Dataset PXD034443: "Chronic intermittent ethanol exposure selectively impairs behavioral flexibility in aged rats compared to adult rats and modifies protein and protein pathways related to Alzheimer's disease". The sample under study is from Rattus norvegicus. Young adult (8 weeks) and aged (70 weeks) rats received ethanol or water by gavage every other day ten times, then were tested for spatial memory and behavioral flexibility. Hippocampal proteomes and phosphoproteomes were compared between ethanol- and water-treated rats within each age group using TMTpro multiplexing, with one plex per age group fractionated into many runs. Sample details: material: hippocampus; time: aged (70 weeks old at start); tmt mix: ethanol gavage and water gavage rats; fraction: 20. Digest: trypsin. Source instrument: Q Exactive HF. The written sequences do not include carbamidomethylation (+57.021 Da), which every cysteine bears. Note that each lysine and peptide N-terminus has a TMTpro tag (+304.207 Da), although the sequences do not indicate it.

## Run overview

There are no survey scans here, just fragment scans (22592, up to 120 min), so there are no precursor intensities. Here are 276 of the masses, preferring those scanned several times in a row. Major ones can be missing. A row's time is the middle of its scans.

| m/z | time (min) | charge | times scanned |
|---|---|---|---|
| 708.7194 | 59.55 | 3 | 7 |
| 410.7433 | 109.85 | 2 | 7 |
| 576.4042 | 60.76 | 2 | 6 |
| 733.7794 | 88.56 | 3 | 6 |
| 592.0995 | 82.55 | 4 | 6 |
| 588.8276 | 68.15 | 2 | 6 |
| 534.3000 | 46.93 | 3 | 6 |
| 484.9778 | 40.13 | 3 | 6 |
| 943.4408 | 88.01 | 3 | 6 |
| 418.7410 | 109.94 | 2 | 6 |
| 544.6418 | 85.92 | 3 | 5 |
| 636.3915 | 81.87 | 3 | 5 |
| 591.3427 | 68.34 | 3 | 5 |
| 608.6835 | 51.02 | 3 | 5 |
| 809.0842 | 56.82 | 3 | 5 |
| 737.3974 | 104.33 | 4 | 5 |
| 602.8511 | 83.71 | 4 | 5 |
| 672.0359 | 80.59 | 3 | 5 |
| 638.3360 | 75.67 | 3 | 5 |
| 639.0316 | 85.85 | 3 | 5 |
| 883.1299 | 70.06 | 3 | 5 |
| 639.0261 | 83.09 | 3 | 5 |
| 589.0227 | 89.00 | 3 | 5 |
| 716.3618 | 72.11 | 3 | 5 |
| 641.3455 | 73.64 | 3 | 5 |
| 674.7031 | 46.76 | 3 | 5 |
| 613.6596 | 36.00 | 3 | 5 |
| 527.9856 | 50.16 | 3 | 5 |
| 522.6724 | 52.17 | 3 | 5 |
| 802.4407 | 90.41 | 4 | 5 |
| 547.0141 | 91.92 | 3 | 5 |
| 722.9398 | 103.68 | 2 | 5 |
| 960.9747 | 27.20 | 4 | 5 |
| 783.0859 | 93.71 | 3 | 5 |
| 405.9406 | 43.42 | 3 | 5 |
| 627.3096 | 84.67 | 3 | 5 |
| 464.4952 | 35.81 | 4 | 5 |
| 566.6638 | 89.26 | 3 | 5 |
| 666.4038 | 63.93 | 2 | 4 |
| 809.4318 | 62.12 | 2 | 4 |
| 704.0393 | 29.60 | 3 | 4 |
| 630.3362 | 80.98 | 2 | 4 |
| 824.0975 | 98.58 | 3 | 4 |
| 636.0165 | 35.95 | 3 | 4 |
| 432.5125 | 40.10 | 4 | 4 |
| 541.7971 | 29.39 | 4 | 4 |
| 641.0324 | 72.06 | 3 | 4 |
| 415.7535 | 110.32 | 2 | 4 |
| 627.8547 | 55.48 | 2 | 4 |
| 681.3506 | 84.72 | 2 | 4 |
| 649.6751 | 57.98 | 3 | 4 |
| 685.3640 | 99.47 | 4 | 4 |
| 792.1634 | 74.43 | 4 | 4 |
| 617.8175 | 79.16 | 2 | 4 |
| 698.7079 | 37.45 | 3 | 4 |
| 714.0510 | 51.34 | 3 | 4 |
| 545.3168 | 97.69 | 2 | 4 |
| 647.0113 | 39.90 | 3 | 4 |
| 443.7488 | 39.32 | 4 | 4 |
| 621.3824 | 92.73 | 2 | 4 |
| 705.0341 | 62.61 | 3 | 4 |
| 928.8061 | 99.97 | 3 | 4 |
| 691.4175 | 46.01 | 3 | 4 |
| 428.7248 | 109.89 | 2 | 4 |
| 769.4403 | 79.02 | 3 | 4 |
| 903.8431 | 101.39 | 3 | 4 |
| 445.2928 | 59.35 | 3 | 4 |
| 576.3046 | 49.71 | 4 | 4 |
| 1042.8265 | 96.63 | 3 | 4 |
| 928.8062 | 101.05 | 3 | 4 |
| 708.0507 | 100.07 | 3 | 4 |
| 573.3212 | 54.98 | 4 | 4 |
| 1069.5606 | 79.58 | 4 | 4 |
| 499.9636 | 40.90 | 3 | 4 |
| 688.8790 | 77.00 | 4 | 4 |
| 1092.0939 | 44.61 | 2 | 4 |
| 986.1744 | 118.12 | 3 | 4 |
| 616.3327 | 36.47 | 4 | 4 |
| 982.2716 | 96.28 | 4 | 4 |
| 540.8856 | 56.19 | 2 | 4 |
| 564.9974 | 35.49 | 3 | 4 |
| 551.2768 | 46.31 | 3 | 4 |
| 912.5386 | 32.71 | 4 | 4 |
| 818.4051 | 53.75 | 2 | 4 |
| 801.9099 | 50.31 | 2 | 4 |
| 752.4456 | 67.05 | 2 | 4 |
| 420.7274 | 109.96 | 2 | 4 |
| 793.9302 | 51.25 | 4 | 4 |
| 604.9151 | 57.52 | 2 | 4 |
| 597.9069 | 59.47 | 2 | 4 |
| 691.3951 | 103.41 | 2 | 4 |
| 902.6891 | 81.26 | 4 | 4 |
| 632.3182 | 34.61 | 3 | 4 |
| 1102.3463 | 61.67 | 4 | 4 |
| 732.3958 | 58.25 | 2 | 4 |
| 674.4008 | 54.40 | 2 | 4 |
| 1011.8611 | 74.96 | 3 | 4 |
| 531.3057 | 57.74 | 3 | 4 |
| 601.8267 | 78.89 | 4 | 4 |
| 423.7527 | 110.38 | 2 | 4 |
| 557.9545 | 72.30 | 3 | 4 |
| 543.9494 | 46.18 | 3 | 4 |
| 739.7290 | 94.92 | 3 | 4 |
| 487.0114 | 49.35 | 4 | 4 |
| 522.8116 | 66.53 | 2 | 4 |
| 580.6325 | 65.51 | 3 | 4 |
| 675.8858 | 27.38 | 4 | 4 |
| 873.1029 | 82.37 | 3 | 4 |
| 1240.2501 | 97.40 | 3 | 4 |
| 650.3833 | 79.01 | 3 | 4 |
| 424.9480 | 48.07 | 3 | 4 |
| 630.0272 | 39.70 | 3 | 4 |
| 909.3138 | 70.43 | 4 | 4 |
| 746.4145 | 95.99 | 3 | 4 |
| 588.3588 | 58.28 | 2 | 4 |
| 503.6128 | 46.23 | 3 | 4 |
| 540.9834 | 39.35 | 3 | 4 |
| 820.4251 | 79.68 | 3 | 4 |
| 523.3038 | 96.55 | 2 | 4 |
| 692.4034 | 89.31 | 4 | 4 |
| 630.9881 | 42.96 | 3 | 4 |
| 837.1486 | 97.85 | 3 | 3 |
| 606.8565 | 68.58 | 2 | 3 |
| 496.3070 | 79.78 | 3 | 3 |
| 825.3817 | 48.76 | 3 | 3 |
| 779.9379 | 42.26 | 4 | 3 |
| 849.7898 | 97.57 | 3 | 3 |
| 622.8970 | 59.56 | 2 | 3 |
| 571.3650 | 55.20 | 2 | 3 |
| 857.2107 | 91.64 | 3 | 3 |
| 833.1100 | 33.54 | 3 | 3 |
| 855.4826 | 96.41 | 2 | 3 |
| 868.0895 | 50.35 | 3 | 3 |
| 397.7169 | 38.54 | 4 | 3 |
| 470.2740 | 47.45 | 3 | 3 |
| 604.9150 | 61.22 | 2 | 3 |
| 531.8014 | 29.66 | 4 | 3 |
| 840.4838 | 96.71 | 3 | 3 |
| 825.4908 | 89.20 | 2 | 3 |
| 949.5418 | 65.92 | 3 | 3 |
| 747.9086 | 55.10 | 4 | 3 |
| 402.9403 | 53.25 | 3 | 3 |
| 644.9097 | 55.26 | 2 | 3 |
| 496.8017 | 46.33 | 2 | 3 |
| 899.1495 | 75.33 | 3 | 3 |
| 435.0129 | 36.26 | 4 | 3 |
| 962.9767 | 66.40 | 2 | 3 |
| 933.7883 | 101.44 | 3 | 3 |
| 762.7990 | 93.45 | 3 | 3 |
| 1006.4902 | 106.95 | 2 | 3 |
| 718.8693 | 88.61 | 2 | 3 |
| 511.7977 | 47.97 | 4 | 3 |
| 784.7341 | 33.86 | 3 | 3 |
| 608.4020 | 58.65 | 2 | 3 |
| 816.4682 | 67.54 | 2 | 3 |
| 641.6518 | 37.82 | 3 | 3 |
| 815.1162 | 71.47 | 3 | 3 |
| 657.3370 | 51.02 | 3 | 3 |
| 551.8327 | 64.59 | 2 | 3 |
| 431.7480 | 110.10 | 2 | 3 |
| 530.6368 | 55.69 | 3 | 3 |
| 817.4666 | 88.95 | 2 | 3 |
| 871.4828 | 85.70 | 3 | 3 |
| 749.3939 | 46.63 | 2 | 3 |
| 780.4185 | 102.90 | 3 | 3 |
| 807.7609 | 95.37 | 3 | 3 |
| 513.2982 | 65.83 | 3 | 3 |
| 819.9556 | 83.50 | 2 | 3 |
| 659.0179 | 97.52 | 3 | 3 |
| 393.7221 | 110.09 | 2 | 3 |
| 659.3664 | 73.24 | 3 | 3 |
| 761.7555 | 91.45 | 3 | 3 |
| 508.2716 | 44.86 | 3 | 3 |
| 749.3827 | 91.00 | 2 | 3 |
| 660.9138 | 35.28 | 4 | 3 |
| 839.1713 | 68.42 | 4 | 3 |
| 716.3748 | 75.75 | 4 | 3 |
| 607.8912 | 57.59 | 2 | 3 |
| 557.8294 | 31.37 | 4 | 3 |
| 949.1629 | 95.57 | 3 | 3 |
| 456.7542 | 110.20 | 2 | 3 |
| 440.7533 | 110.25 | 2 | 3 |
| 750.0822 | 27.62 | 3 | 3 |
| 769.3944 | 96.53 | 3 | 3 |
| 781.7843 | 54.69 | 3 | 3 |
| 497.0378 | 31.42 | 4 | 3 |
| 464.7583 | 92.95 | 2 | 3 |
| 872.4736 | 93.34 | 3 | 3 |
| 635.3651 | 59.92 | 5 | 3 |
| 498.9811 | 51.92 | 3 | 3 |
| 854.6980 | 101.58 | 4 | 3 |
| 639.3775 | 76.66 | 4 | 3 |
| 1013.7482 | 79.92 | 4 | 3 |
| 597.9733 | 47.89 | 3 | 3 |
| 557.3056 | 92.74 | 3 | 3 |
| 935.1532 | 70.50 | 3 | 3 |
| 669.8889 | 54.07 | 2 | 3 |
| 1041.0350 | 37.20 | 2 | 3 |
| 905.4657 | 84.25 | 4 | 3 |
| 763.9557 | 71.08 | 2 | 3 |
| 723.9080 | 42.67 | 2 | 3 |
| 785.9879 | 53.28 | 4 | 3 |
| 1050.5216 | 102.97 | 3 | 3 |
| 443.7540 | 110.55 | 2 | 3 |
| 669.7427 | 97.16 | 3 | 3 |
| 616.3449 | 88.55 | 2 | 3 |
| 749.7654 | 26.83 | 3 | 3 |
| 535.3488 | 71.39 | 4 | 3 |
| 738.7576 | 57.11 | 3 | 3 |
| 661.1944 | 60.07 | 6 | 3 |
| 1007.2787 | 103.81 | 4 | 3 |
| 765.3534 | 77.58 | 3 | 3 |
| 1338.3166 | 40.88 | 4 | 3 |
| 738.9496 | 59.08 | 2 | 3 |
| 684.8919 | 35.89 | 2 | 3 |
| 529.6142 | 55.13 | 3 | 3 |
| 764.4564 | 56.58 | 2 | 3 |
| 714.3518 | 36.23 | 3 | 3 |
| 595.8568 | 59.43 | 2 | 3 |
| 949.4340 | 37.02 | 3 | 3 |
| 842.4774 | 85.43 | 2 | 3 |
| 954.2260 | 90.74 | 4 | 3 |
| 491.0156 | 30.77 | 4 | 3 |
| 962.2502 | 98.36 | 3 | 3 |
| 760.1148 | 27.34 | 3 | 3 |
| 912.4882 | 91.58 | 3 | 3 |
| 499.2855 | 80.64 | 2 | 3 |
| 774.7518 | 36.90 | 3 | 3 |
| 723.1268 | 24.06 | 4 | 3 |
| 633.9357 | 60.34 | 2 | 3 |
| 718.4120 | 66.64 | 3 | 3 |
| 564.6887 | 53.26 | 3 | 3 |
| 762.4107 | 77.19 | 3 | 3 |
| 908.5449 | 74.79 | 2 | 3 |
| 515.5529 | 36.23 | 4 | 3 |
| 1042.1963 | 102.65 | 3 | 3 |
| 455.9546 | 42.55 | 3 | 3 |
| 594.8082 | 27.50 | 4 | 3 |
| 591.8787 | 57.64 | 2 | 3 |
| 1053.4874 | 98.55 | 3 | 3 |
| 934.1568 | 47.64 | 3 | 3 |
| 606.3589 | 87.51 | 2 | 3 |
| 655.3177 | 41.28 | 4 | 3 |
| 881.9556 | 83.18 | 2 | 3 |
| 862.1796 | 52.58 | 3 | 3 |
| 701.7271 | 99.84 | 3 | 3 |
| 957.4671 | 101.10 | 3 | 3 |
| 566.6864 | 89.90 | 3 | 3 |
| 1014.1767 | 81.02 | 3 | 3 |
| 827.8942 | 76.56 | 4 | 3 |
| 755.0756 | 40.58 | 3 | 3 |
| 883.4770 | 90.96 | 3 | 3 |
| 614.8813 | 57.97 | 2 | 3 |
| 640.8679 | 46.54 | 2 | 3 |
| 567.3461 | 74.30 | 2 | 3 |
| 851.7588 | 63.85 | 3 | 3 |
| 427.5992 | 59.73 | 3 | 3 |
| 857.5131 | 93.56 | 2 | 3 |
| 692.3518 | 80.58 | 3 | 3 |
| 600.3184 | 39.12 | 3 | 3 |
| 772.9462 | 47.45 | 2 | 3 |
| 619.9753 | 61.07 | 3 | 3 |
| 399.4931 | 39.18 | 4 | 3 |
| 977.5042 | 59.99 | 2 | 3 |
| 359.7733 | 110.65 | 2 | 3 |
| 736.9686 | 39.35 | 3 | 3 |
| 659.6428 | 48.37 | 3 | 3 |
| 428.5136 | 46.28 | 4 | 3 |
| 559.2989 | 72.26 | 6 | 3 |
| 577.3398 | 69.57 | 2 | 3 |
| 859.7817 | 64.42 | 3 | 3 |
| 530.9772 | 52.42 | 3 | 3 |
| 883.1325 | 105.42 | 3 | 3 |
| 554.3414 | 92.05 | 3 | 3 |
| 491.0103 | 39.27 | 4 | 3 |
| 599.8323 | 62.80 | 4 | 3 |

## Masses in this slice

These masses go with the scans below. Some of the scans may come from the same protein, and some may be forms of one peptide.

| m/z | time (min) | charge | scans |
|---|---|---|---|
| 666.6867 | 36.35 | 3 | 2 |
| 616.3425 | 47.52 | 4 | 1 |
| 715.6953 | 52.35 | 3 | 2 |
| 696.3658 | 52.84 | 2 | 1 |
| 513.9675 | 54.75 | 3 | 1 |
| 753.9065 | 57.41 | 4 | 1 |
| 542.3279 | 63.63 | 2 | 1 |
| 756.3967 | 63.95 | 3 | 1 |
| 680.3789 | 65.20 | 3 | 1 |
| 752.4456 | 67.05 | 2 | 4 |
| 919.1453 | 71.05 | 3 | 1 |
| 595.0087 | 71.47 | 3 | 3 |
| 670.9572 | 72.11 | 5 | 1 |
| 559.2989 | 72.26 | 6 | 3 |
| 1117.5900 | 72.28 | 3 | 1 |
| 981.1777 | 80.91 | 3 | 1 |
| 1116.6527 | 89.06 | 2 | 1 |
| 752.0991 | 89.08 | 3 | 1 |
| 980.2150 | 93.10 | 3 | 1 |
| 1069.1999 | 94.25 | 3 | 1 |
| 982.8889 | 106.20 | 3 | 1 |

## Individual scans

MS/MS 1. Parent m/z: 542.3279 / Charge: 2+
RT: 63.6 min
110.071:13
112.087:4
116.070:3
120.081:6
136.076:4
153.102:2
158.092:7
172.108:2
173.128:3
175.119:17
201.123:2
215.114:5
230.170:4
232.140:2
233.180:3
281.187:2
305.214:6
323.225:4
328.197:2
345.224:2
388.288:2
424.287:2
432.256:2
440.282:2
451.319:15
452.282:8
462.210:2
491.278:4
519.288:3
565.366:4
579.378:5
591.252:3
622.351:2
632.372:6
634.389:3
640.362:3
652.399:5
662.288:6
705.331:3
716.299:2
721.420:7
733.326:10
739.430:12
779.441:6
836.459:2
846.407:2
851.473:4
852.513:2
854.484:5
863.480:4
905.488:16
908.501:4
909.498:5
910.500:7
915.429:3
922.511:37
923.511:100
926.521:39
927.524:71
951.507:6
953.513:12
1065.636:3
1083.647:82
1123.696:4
What it could be:
* FLSSLGR [near certain, 99%]
Matched peaks:
ion	m/z
y1	175.119
y2	232.140
y3	345.224
y4	432.256
y5	519.288
y6	632.372
b1	452.282
b2	565.366
b3	652.399
b4	739.430
b5	852.513
y1-NH3	158.092
y2-NH3	215.114
y3-NH3	328.197
b3-H2O	634.389
b4-H2O	721.420
a1	424.287
precursor	1083.647
immonium R-NH3	112.087
immonium F	120.081
cleaved tag	305.214

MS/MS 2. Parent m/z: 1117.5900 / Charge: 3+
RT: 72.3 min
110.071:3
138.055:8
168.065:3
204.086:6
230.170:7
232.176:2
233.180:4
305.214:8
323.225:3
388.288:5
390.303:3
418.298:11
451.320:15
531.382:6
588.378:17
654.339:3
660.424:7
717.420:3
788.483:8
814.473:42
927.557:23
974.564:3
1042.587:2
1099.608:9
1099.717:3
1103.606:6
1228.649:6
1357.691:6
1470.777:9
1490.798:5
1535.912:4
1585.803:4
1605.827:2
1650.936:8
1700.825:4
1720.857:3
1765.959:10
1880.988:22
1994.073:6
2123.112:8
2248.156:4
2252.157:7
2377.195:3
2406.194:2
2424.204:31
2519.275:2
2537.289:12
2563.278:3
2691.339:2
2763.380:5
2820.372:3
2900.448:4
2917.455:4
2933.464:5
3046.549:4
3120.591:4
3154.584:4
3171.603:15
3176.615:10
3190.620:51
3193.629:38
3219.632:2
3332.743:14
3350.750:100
What it could be:
* LLEQWEKDDDIEEGDLPEHK [near certain, 99%]
Matched peaks:
ion	m/z
y1	451.320
y2	588.378
y3	717.420
y4	814.473
y5	927.557
y6	1042.587
y7	1099.608
y8	1228.649
y9	1357.691
y10	1470.777
y11	1585.803
y12	1700.825
y14	2248.156
y15	2377.195
y16	2563.278
y17	2691.339
y18	2820.372
y19	2933.464
b1	418.298
b2	531.382
b3	660.424
b4	788.483
b5	974.564
b6	1103.606
b7	1535.912
b8	1650.936
b9	1765.959
b10	1880.988
b11	1994.073
b12	2123.112
b13	2252.157
b15	2424.204
b16	2537.289
b18	2763.380
b19	2900.448
b15-H2O	2406.194
b16-H2O	2519.275
a1	390.303
precursor	3350.750
immonium H	110.071
cleaved tag	305.214

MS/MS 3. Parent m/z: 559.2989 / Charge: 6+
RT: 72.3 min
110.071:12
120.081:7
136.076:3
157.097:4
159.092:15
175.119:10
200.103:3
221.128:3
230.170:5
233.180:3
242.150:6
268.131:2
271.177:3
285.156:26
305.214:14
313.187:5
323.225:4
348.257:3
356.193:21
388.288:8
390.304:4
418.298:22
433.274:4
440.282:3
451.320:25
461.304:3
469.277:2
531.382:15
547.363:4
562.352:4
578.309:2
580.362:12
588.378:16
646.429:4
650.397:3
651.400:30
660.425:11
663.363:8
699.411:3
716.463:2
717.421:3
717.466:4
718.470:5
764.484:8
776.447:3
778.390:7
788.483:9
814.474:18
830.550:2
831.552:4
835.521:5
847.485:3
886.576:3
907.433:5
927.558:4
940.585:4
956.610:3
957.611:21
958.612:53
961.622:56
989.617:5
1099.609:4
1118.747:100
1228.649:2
The same neutral mass as scan 2, at another charge and at about the same time. Shared peaks include that scan's b4, y1, y2, y3, y4, y5, y7 and y8.
What it could be:
* LLEQWEKDDDIEEGDLPEHK [near certain, 99%]
Matched peaks:
ion	m/z
y1	451.320
y2	588.378
y3	717.421
y4	814.474
y5	927.558
y7	1099.609
y8	1228.649
b1	418.298
b2	531.382
b3	660.425
b4	788.483
y3-H2O	699.411
a1	390.304
internal KDD	663.363
internal KDDD	778.390
immonium H	110.071
immonium W	159.092
cleaved tag	305.214

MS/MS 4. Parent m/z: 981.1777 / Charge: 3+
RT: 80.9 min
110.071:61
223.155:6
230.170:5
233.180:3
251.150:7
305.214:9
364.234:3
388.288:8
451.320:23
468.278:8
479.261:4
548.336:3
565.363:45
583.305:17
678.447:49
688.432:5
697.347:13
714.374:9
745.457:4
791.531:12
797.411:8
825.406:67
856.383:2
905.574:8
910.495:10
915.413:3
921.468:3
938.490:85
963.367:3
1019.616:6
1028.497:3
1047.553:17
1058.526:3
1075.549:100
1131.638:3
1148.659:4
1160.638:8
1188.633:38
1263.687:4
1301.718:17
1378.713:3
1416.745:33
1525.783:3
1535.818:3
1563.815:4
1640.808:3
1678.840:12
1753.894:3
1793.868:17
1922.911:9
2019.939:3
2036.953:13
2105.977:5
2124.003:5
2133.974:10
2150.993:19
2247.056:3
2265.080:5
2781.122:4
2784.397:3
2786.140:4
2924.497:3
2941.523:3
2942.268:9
What it could be:
* YDNQIHIIDFDDENNIINK [near certain, 99%]
Matched peaks:
ion	m/z
y1	451.320
y2	565.363
y3	678.447
y4	791.531
y5	905.574
y6	1019.616
y7	1148.659
y8	1263.687
y9	1378.713
y10	1525.783
y11	1640.808
y12	1753.894
b1	468.278
b2	583.305
b3	697.347
b4	825.406
b5	938.490
b6	1075.549
b7	1188.633
b8	1301.718
b9	1416.745
b10	1563.815
b11	1678.840
b12	1793.868
b13	1922.911
b14	2036.953
b15	2150.993
y2-NH3	548.336
y7-NH3	1131.638
b5-NH3	921.468
b6-NH3	1058.526
b14-NH3	2019.939
b15-NH3	2133.974
b16-NH3	2247.056
a4	797.411
a5	910.495
a6	1047.553
a7	1160.638
a10	1535.818
precursor	2941.523
internal IH-CO	223.155
internal IH	251.150
internal IHI	364.234
internal HIID	479.261
immonium H	110.071
cleaved tag	305.214

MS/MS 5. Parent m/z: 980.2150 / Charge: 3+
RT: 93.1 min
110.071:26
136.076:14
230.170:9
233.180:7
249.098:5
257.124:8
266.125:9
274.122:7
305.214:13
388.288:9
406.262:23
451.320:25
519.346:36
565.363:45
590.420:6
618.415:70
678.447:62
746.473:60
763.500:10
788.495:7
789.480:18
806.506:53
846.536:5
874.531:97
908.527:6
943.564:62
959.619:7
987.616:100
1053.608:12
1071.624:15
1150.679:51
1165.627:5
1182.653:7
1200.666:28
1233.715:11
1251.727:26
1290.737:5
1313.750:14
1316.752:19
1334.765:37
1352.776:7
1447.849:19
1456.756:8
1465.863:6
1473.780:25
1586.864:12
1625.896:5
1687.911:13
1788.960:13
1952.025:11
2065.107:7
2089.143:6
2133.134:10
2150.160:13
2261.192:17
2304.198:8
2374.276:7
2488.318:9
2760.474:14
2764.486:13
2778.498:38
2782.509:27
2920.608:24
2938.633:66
What it could be:
* TLVQQLYTTLCIEQHQLNK [near certain, 99%]
Matched peaks:
ion	m/z
y1	451.320
y2	565.363
y3	678.447
y4	806.506
y5	943.564
y6	1071.624
y7	1200.666
y8	1313.750
y9	1473.780
y10	1586.864
y11	1687.911
y12	1788.960
y13	1952.025
y14	2065.107
b1	406.262
b2	519.346
b3	618.415
b4	746.473
b5	874.531
b6	987.616
b7	1150.679
b8	1251.727
b9	1352.776
b10	1465.863
b11	1625.896
b15	2133.134
b16	2261.192
b17	2374.276
b18	2488.318
y4-H2O	788.495
y4-NH3	789.480
y7-H2O	1182.653
y9-NH3	1456.756
y16-NH3	2304.198
b8-H2O	1233.715
b9-H2O	1334.765
b10-H2O	1447.849
a3	590.420
a5	846.536
a6	959.619
precursor	2938.633
internal QQ	257.124
internal QH	266.125
internal LC	274.122
immonium H	110.071
immonium Y	136.076
cleaved tag	305.214

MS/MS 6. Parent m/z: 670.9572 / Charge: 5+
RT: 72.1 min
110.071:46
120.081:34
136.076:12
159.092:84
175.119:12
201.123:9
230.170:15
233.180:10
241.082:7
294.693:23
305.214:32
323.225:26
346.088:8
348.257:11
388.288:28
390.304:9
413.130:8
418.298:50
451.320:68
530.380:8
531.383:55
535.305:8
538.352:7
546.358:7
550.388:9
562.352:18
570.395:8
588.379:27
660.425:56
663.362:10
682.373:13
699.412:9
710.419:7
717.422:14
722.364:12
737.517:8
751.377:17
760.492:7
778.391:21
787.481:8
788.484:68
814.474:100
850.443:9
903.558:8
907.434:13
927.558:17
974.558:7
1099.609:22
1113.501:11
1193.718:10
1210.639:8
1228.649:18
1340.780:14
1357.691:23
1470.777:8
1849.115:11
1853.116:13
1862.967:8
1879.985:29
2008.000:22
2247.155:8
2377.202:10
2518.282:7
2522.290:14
The same neutral mass as scan 3, in a different charge state and at about the same time. Shared peaks include scan 3's b4, y1, y2, y3, y4, y5, y7 and y8.
What it could be:
* LLEQWEKDDDIEEGDLPEHK [near certain, 99%]
Matched peaks:
ion	m/z
y1	451.320
y2	588.379
y2 2+	294.693
y3	717.422
y4	814.474
y5	927.558
y7	1099.609
y8	1228.649
y9	1357.691
y10	1470.777
y15	2377.202
b1	418.298
b2	531.383
b3	660.425
b4	788.484
b5	974.558
y3-H2O	699.412
y8-H2O	1210.639
b10-H2O	1862.967
a1	390.304
a4	760.492
internal DDD	346.088
internal EK	562.352
internal KDD	663.362
internal KDDD	778.391
immonium H	110.071
immonium W	159.092
cleaved tag	305.214

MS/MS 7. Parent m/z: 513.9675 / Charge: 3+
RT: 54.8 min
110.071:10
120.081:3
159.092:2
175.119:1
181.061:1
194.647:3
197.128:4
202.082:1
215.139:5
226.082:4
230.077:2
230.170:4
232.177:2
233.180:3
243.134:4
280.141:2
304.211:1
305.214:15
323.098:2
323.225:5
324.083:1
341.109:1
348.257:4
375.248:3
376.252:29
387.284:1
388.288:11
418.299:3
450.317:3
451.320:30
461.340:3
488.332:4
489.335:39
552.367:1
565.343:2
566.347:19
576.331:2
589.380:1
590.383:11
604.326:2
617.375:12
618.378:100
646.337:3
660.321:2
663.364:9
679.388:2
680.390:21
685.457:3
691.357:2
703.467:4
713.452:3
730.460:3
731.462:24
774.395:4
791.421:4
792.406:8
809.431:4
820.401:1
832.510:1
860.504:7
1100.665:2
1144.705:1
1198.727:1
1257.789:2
What it could be:
* ALELENDK [near certain, 99%]
Matched peaks:
ion	m/z
y1	451.320
y2	566.347
y3	680.390
y4	809.431
b1	376.252
b2	489.335
b3	618.378
b4	731.462
b5	860.504
y3-NH3	663.364
y4-H2O	791.421
y4-NH3	792.406
b4-H2O	713.452
a1	348.257
a2	461.340
a3	590.383
a4	703.467
a5	832.510
internal ND-CO	202.082
internal LE-CO	215.139
internal ND	230.077
internal LE	243.134
cleaved tag	305.214

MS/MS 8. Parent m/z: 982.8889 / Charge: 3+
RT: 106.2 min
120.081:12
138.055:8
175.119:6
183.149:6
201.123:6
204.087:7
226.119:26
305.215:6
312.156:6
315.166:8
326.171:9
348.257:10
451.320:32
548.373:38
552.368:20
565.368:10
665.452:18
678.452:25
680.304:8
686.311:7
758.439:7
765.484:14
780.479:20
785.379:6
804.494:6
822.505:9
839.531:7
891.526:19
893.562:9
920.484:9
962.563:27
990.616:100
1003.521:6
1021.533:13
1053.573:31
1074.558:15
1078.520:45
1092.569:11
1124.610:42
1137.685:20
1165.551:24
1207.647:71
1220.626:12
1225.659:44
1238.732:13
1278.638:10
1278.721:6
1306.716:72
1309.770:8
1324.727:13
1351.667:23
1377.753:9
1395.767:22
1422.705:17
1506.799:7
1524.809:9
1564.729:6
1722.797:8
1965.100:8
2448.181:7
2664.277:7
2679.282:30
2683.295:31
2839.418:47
What it could be:
* FLLSGCAATVAELATFPLDLTK [near certain, 99%]
Matched peaks:
ion	m/z
y1	451.320
y2	552.368
y3	665.452
y4	780.479
y5	893.562
y6	990.616
y7	1137.685
y8	1238.732
y9	1309.770
b2	565.368
b3	678.452
b4	765.484
b5	822.505
b7	1053.573
b8	1124.610
b9	1225.659
b10	1324.727
b11	1395.767
b12	1524.809
b5-H2O	804.494
b9-H2O	1207.647
b10-H2O	1306.716
b11-H2O	1377.753
b12-H2O	1506.799
internal LS	201.123
internal PLD	326.171
immonium F	120.081
cleaved tag	305.215

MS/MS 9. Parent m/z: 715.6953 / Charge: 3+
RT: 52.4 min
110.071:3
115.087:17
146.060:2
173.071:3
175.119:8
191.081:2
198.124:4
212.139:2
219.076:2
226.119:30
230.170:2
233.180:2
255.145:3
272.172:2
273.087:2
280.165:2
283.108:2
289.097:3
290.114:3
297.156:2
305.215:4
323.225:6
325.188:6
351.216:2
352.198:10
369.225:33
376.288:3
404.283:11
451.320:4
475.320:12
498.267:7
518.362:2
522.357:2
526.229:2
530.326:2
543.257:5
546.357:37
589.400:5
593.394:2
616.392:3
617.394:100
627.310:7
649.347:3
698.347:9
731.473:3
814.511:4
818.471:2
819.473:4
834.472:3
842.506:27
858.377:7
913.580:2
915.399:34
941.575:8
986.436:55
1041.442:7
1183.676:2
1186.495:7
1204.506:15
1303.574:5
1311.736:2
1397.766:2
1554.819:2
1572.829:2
What it could be:
* VAAAPQVW[Dioxidation]AGCAEEPPR [very likely, 90%]
Matched peaks:
ion	m/z
y1	175.119
y2	272.172
y3	369.225
y4	498.267
y5	627.310
y6	698.347
y7	858.377
y8	915.399
y9	986.436
y10	1204.506
y11	1303.574
b1	404.283
b2	475.320
b3	546.357
b4	617.394
b6	842.506
b7	941.575
y2-NH3	255.145
y3-H2O	351.216
y3-NH3	352.198
y10-H2O	1186.495
a1	376.288
a3	518.362
a4	589.400
a6	814.511
a7	913.580
internal PQ-CO	198.124
internal PQ	226.119
internal AGC	289.097
internal W[Dioxidation]A	290.114
internal APQ	297.156
internal PQV	325.188
internal PQVW[Dioxidation]	543.257
cleaved tag	305.215

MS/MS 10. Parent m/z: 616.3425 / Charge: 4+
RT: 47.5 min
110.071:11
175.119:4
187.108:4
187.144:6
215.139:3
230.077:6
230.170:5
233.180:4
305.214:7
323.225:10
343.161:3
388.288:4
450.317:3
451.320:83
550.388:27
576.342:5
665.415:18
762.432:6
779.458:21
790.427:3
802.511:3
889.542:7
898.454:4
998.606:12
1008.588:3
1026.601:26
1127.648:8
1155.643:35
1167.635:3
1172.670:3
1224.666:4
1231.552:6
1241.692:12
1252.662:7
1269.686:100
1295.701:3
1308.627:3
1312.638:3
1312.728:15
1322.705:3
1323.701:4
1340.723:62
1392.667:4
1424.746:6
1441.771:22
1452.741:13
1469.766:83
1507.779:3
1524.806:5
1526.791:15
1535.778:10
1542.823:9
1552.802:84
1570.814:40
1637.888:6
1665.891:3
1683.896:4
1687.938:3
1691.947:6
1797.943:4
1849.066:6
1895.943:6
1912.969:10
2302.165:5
What it could be:
* RDLLSHENAETLNDVK [near certain, 99%]
Matched peaks:
ion	m/z
y1	451.320
y2	550.388
y3	665.415
y4	779.458
b2	576.342
b4	802.511
b5	889.542
b6	1026.601
b7	1155.643
b8	1269.686
b9	1340.723
b10	1469.766
b11	1570.814
b12	1683.896
b13	1797.943
b14	1912.969
y4-NH3	762.432
b6-H2O	1008.588
b8-NH3	1252.662
b9-H2O	1322.705
b9-NH3	1323.701
b10-NH3	1452.741
b11-H2O	1552.802
b12-H2O	1665.891
b14-NH3	1895.943
a6	998.606
a7	1127.648
a8	1241.692
a9	1312.728
a10	1441.771
a11	1542.823
internal TL-CO	187.144
internal TL	215.139
internal ND	230.077
internal LND	343.161
immonium H	110.071
cleaved tag	305.214

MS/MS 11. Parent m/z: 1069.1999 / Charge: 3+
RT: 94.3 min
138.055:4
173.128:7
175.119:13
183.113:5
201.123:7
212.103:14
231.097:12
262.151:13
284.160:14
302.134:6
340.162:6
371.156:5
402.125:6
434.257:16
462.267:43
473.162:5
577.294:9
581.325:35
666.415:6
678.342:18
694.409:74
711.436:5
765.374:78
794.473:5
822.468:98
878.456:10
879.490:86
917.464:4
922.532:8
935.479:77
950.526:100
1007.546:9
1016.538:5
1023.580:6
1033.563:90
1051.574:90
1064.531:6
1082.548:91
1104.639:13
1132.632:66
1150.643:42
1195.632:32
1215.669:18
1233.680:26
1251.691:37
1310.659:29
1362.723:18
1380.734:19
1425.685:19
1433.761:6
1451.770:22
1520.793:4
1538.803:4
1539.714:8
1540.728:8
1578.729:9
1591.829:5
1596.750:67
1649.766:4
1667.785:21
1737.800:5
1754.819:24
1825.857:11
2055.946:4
What it could be:
* EFLQGATVTEASAGNDDIFGLSTDSLSR [near certain, 99%]
Matched peaks:
ion	m/z
y1	175.119
y2	262.151
y4	462.267
y5	577.294
y6	678.342
y7	765.374
y8	878.456
y9	935.479
y10	1082.548
y11	1195.632
y12	1310.659
y13	1425.685
y15	1596.750
y16	1667.785
y17	1754.819
y18	1825.857
y20	2055.946
b1	434.257
b2	581.325
b3	694.409
b4	822.468
b5	879.490
b6	950.526
b7	1051.574
b8	1150.643
b9	1251.691
b10	1380.734
b11	1451.770
b12	1538.803
y9-H2O	917.464
y10-H2O	1064.531
y15-H2O	1578.729
y16-H2O	1649.766
y17-NH3	1737.800
b7-H2O	1033.563
b8-H2O	1132.632
b9-H2O	1233.680
b10-H2O	1362.723
b11-H2O	1433.761
b12-H2O	1520.793
b13-H2O	1591.829
a3	666.415
a4	794.473
a6	922.532
a7	1023.580
internal TV-CO	173.128
internal TV-H2O	183.113
internal TV	201.123
internal TE	231.097
internal TEA	302.134
internal GNDD	402.125

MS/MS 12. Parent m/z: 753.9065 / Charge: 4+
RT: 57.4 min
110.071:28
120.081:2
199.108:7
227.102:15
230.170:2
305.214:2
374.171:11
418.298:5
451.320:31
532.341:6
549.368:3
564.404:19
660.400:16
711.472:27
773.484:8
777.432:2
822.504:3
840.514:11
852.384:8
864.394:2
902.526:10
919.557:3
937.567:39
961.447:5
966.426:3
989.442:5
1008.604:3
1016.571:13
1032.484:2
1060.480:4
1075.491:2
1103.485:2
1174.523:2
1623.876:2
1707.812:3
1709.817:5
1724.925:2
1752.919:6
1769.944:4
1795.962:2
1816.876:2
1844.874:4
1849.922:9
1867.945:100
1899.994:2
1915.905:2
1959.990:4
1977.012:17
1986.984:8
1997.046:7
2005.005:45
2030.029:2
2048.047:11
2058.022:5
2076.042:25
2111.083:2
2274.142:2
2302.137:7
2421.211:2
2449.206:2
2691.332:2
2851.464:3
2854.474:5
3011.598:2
What it could be:
* LNQLENPPQREEDHAPEFIK [near certain, 99%]
Matched peaks:
ion	m/z
y1	451.320
y2	564.404
y3	711.472
y4	840.514
y5	937.567
y6	1008.604
y13	1899.994
y14	1997.046
y15	2111.083
b1	418.298
b2	532.341
b3	660.400
b4	773.484
b5	902.526
b6	1016.571
b11	1623.876
b12	1752.919
b13	1867.945
b14	2005.005
b15	2076.042
b17	2302.137
b18	2449.206
y4-H2O	822.504
y5-H2O	919.557
b13-H2O	1849.922
b14-H2O	1986.984
b15-H2O	2058.022
a12	1724.925
a14	1977.012
a15	2048.047
a17	2274.142
a18	2421.211
internal PE-CO	199.108
internal PE	227.102
internal PEF	374.171
immonium H	110.071
immonium F	120.081
cleaved tag	305.214

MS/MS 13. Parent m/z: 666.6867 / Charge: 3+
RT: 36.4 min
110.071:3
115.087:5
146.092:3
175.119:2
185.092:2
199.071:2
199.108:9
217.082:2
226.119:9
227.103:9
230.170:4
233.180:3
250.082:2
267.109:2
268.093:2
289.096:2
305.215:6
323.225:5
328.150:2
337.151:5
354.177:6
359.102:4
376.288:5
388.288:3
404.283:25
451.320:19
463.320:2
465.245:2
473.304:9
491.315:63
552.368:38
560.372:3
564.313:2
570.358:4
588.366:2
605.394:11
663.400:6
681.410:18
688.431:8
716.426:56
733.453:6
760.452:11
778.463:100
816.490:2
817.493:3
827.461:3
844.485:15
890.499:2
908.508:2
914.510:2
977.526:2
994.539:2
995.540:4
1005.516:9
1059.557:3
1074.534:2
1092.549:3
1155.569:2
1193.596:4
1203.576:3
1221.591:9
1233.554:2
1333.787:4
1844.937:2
What it could be:
* VSPQQCSEPETK [near certain, 99%]
Matched peaks:
ion	m/z
y1	451.320
y2	552.368
y3	681.410
y4	778.463
y6	994.539
b1	404.283
b2	491.315
b3	588.366
b4	716.426
b5	844.485
y3-H2O	663.400
y4-H2O	760.452
b2-H2O	473.304
b3-H2O	570.358
b5-NH3	827.461
a1	376.288
a2	463.320
a3	560.372
a4	688.431
a5	816.490
internal SP	185.092
internal SE-H2O	199.071
internal EP-CO	199.108
internal SE	217.082
internal PQ	226.119
internal EP	227.103
internal QC	289.096
internal PET	328.150
internal PQQ	354.177
cleaved tag	305.215

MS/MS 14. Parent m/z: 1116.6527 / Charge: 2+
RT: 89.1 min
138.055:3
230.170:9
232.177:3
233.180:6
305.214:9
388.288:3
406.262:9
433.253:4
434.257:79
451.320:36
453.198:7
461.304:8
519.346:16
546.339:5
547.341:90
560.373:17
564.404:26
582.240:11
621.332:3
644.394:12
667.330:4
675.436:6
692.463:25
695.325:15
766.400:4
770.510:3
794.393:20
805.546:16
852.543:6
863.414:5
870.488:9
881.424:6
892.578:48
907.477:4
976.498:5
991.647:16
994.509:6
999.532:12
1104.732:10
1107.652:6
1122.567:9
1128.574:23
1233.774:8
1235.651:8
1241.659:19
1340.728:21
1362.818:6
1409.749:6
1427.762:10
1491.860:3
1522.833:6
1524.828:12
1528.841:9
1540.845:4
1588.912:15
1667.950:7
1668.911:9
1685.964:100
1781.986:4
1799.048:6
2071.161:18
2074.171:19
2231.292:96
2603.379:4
What it could be:
* ELPPEEELVSLQLK [near certain, 99%]
Matched peaks:
ion	m/z
y1	451.320
y2	564.404
y3	692.463
y4	805.546
y5	892.578
y6	991.647
y7	1104.732
y8	1233.774
y9	1362.818
y10	1491.860
y11	1588.912
y12	1685.964
y13	1799.048
b1	434.257
b2	547.341
b3	644.394
b5	870.488
b6	999.532
b7	1128.574
b8	1241.659
b9	1340.728
b10	1427.762
b11	1540.845
b12	1668.911
b13	1781.986
y3-NH3	675.436
y12-H2O	1667.950
b10-H2O	1409.749
b11-H2O	1522.833
a1	406.262
a2	519.346
precursor-H2O 2+	1107.652
internal PPEE	453.198
internal PPEEE	582.240
internal PPEEEL	695.325
cleaved tag	305.214

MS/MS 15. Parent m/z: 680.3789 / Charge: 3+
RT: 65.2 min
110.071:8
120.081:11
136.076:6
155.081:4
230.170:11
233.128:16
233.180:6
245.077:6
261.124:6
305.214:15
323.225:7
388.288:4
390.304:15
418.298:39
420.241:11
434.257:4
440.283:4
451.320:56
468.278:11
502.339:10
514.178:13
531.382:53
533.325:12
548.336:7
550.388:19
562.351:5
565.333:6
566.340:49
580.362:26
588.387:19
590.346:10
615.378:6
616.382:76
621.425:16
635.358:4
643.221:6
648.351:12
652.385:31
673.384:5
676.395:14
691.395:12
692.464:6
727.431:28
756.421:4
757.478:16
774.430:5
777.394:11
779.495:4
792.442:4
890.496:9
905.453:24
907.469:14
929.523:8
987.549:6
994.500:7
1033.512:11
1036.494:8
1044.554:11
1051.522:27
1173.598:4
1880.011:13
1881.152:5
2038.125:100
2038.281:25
What it could be:
* LLPEGDDESSAAVK [near certain, 99%]
Matched peaks:
ion	m/z
y1	451.320
y2	550.388
y3	621.425
y4	692.464
y5	779.495
b1	418.298
b2	531.382
b4	757.478
b6	929.523
b7	1044.554
b8	1173.598
a1	390.304
internal PEGDD	514.178
internal PEGDDE	643.221
cleaved tag	305.214

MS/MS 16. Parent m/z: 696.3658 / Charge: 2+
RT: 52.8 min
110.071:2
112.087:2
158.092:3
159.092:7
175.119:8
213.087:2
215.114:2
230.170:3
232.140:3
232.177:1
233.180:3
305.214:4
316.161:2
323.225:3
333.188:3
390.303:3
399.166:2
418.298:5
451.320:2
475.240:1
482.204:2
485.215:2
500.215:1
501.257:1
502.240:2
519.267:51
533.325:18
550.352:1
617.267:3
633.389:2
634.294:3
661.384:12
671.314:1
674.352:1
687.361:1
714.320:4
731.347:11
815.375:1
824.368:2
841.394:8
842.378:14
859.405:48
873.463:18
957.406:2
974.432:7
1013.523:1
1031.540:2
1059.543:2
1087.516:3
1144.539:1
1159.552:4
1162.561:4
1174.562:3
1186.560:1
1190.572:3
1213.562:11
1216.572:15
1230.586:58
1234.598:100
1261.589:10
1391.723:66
What it could be:
* LDQPDWTGR [near certain, 99%]
Matched peaks:
ion	m/z
y1	175.119
y2	232.140
y3	333.188
y4	519.267
y5	634.294
y6	731.347
y7	859.405
y8	974.432
b1	418.298
b2	533.325
b3	661.384
b5	873.463
b6	1059.543
y1-NH3	158.092
y2-NH3	215.114
y3-NH3	316.161
y4-H2O	501.257
y4-NH3	502.240
y5-NH3	617.267
y6-NH3	714.320
y7-H2O	841.394
y7-NH3	842.378
y8-NH3	957.406
a1	390.303
a3	633.389
precursor-H2O 2+	687.361
precursor	1391.723
internal PD	213.087
internal PDW	399.166
internal PDWT	500.215
immonium R-NH3	112.087
immonium W	159.092
cleaved tag	305.214

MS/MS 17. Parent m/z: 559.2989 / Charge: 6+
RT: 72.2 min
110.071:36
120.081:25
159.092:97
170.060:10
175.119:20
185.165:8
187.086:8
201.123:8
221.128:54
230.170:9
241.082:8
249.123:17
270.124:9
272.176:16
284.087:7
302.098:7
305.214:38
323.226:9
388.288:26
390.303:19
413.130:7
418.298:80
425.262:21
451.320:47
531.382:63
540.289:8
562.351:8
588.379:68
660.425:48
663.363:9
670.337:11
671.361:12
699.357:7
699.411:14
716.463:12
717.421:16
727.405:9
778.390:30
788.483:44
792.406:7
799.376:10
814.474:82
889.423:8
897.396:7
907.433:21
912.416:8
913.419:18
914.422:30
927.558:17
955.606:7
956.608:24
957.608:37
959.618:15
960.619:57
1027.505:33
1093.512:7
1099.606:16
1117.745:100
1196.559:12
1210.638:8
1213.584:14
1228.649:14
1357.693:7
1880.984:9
Same precursor as scan 3 and at about the same time. Recurring here: that scan's b4, y1, y2, y3, y4, y5, y7 and y8.
What it could be:
* LLEQWEKDDDIEEGDLPEHK [near certain, 99%]
Matched peaks:
ion	m/z
y1	451.320
y2	588.379
y3	717.421
y4	814.474
y5	927.558
y7	1099.606
y8	1228.649
y9	1357.693
b1	418.298
b2	531.382
b3	660.425
b4	788.483
b10	1880.984
y3-H2O	699.411
y8-H2O	1210.638
a1	390.303
internal EGD-H2O	284.087
internal EGD	302.098
internal EK	562.351
internal KDD	663.363
internal KDDD	778.390
internal EKDD	792.406
immonium H	110.071
immonium W	159.092
cleaved tag	305.214

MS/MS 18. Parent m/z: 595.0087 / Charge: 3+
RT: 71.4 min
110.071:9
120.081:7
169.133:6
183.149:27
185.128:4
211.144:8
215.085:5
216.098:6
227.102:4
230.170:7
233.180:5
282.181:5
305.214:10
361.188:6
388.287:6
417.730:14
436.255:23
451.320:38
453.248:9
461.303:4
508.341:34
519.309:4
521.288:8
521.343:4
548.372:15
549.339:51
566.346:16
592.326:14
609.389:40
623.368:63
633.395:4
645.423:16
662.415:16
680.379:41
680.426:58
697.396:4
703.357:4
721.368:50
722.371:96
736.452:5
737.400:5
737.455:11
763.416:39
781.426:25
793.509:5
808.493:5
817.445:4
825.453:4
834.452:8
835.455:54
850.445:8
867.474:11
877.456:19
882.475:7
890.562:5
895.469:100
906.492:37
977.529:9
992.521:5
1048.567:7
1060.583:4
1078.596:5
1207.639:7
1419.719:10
What it could be:
* SEAELAAALGDK [near certain, 99%]
Matched peaks:
ion	m/z
y1	451.320
y2	566.346
y3	623.368
y4	736.452
b2	521.288
b3	592.326
b4	721.368
b5	834.452
b4-H2O	703.357
cleaved tag	305.214

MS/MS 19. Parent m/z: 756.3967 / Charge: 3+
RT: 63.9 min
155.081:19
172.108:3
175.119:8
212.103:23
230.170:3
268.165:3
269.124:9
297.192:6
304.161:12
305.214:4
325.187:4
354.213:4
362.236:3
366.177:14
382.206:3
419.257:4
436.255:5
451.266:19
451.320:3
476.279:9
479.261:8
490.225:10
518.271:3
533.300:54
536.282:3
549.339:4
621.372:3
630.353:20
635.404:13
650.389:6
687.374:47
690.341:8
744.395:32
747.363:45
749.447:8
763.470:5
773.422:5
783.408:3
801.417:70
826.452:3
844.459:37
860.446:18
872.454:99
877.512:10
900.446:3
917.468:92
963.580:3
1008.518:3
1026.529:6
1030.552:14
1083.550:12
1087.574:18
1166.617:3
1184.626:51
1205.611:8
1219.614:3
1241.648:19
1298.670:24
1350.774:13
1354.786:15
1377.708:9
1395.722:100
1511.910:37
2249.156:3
What it could be:
* GGGGPGGGAPGGPGLGLGSLGEER [near certain, 99%]
Matched peaks:
ion	m/z
y1	175.119
y2	304.161
y4	490.225
y6	690.341
y7	747.363
y8	860.446
y9	917.468
y10	1030.552
y11	1087.574
y12	1184.626
y13	1241.648
y14	1298.670
y15	1395.722
b1	362.236
b2	419.257
b3	476.279
b4	533.300
b5	630.353
b6	687.374
b7	744.395
b8	801.417
b9	872.454
b11	1026.529
b12	1083.550
y9-NH3	900.446
y12-H2O	1166.617
y15-H2O	1377.708
b8-H2O	783.408
b11-H2O	1008.518
b14-H2O	1219.614
a8	773.422
a9	844.459
internal GP	155.081
internal GGP	212.103
internal PGL	268.165
internal GGGP	269.124
internal GPGL	325.187
internal PGGPG	366.177
internal PGGPGL	479.261
cleaved tag	305.214

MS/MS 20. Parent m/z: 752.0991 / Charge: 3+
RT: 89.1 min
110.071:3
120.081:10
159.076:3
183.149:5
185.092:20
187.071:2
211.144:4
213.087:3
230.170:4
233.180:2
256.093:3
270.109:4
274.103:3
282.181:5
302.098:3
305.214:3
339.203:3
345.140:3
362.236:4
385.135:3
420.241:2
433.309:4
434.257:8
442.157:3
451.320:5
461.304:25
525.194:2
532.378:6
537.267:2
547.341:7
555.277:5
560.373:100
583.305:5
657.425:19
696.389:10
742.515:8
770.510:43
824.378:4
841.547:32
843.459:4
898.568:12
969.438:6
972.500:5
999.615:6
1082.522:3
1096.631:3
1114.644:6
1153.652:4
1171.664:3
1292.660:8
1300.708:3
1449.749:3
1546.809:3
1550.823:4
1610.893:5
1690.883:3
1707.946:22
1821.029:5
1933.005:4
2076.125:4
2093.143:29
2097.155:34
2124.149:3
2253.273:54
What it could be: no reliable match

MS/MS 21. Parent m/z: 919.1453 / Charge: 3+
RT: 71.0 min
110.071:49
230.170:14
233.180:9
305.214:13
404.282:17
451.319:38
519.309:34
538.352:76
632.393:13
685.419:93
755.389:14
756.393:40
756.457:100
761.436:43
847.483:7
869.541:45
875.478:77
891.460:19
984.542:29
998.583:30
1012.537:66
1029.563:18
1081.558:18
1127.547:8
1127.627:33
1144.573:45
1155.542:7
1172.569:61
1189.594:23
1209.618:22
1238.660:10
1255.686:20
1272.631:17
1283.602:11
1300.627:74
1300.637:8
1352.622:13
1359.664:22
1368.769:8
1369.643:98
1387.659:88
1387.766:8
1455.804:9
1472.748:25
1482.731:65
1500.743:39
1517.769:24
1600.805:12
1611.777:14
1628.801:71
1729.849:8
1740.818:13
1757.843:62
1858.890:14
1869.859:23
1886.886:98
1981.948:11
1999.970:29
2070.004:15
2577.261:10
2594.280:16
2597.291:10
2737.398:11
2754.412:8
What it could be:
* VDLENHCQSLQEELAFSK [near certain, 99%]
Matched peaks:
ion	m/z
y1	451.319
y2	538.352
y3	685.419
y4	756.457
y5	869.541
y6	998.583
y7	1127.627
y8	1255.686
y9	1368.769
y10	1455.804
b1	404.282
b2	519.309
b3	632.393
b4	761.436
b5	875.478
b6	1012.537
b7	1172.569
b8	1300.627
b9	1387.659
b10	1500.743
b11	1628.801
b12	1757.843
b13	1886.886
b14	1999.970
y8-NH3	1238.660
b7-NH3	1155.542
b8-NH3	1283.602
b9-H2O	1369.643
b10-H2O	1482.731
b11-NH3	1611.777
b12-NH3	1740.818
b13-NH3	1869.859
b14-H2O	1981.948
a5	847.483
a6	984.542
a7	1144.573
a8	1272.631
a9	1359.664
a10	1472.748
a11	1600.805
a12	1729.849
a13	1858.890
immonium H	110.071
cleaved tag	305.214

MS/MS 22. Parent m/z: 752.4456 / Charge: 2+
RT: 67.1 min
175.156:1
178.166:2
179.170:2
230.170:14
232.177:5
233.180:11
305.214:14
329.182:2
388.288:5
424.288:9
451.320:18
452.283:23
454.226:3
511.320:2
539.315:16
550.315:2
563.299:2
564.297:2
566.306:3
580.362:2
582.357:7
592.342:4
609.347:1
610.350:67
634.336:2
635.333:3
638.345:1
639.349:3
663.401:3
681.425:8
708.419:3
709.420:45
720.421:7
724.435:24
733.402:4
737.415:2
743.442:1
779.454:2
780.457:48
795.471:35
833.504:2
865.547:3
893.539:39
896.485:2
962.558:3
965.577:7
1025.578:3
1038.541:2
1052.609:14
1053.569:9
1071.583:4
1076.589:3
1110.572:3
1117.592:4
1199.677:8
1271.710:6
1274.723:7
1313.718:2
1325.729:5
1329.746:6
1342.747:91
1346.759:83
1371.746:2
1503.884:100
What it could be:
* FSAVALCK [near certain, 99%]
Matched peaks:
ion	m/z
y1	451.320
y3	724.435
y4	795.471
y6	965.577
y7	1052.609
b1	452.283
b2	539.315
b3	610.350
b4	709.420
b5	780.457
b6	893.539
b7	1053.569
b3-H2O	592.342
a1	424.288
a2	511.320
a3	582.357
a4	681.425
a6	865.547
a7	1025.578
precursor-H2O 2+	743.442
precursor	1503.884
internal SAVA	329.182
cleaved tag	305.214

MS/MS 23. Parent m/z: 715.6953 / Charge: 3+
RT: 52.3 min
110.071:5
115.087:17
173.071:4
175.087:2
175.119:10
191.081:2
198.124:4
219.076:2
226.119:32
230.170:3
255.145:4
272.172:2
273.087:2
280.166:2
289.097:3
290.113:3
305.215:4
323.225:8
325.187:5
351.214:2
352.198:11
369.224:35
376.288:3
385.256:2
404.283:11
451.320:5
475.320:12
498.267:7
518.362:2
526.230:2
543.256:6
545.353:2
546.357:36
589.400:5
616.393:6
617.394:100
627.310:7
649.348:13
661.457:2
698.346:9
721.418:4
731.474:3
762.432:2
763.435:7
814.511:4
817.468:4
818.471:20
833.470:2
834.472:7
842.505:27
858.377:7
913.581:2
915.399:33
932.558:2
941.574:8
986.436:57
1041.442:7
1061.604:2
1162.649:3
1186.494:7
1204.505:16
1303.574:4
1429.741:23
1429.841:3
Same precursor as scan 9 and at about the same time. The peaks in common include scan 9's y4, y5, y6, y7, y8, y9, y10 and y11.
What it could be:
* VAAAPQVW[Dioxidation]AGCAEEPPR [very likely, 90%]
Matched peaks:
ion	m/z
y1	175.119
y2	272.172
y3	369.224
y4	498.267
y5	627.310
y6	698.346
y7	858.377
y8	915.399
y9	986.436
y10	1204.505
y11	1303.574
b1	404.283
b2	475.320
b3	546.357
b4	617.394
b6	842.505
b7	941.574
y2-NH3	255.145
y3-H2O	351.214
y3-NH3	352.198
y10-H2O	1186.494
a1	376.288
a3	518.362
a4	589.400
a6	814.511
a7	913.581
internal PQ-CO	198.124
internal PQ	226.119
internal AGC	289.097
internal W[Dioxidation]A	290.113
internal PQV	325.187
internal PQVW[Dioxidation]	543.256
cleaved tag	305.215

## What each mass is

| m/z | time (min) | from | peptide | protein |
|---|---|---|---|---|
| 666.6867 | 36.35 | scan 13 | VSPQQCSEPETK | Rabl6 |
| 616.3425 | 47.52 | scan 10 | RDLLSHENAETLNDVK | Mcu |
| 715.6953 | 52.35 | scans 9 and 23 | VAAAPQVW[Dioxidation]AGCAEEPPR | Dbn1 |
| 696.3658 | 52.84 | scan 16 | LDQPDWTGR | Necap1 |
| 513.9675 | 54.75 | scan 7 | ALELENDK | Lmnb2 |
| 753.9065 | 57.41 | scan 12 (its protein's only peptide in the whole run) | LNQLENPPQREEDHAPEFIK | Fam107a (rests on one peptide) |
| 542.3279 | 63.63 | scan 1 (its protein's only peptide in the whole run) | FLSSLGR | Abca1 (rests on one peptide) |
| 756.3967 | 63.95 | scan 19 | GGGGPGGGAPGGPGLGLGSLGEER | Nlgn2 |
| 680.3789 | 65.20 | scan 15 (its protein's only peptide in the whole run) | LLPEGDDESSAAVK | Nid2 (rests on one peptide) |
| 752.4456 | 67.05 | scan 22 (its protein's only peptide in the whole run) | FSAVALCK | Uchl1 (rests on one peptide) |
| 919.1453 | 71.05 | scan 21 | VDLENHCQSLQEELAFSK | Lmnb2 |
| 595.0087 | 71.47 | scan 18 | SEAELAAALGDK | Lmnb2 |
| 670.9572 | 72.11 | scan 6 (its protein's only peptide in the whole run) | LLEQWEKDDDIEEGDLPEHK | Mesd (rests on one peptide) |
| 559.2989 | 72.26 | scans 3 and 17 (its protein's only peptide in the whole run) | LLEQWEKDDDIEEGDLPEHK | Mesd (rests on one peptide) |
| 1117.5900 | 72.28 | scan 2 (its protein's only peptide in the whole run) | LLEQWEKDDDIEEGDLPEHK | Mesd (rests on one peptide) |
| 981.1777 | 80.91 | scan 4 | YDNQIHIIDFDDENNIINK | Eipr1 |
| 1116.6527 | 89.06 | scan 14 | ELPPEEELVSLQLK | Nlgn2 |
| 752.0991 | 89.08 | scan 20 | unknown | - |
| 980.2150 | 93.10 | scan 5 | TLVQQLYTTLCIEQHQLNK | Mcu |
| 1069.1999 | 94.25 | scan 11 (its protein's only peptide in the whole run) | EFLQGATVTEASAGNDDIFGLSTDSLSR | Rab3ip (rests on one peptide) |
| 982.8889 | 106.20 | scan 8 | FLLSGCAATVAELATFPLDLTK | Slc25a27 |

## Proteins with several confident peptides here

- Scans 5 and 10: 2 peptides of Calcium uniporter protein (Mcu, A6K3V1). These scans cover residues 164-198 of its 350 residues.
- Scans 7, 18 and 21: 3 peptides of Lamin B2 (Lmnb2, A0A8I5ZMS1). These scans cover residues 62-69, 155-166 and 202-219 of its 585 residues.
- Scans 14 and 19: 2 peptides of Neuroligin-2 (Nlgn2, Q62888). These scans cover residues 17-40 and 736-749 of its 836 residues.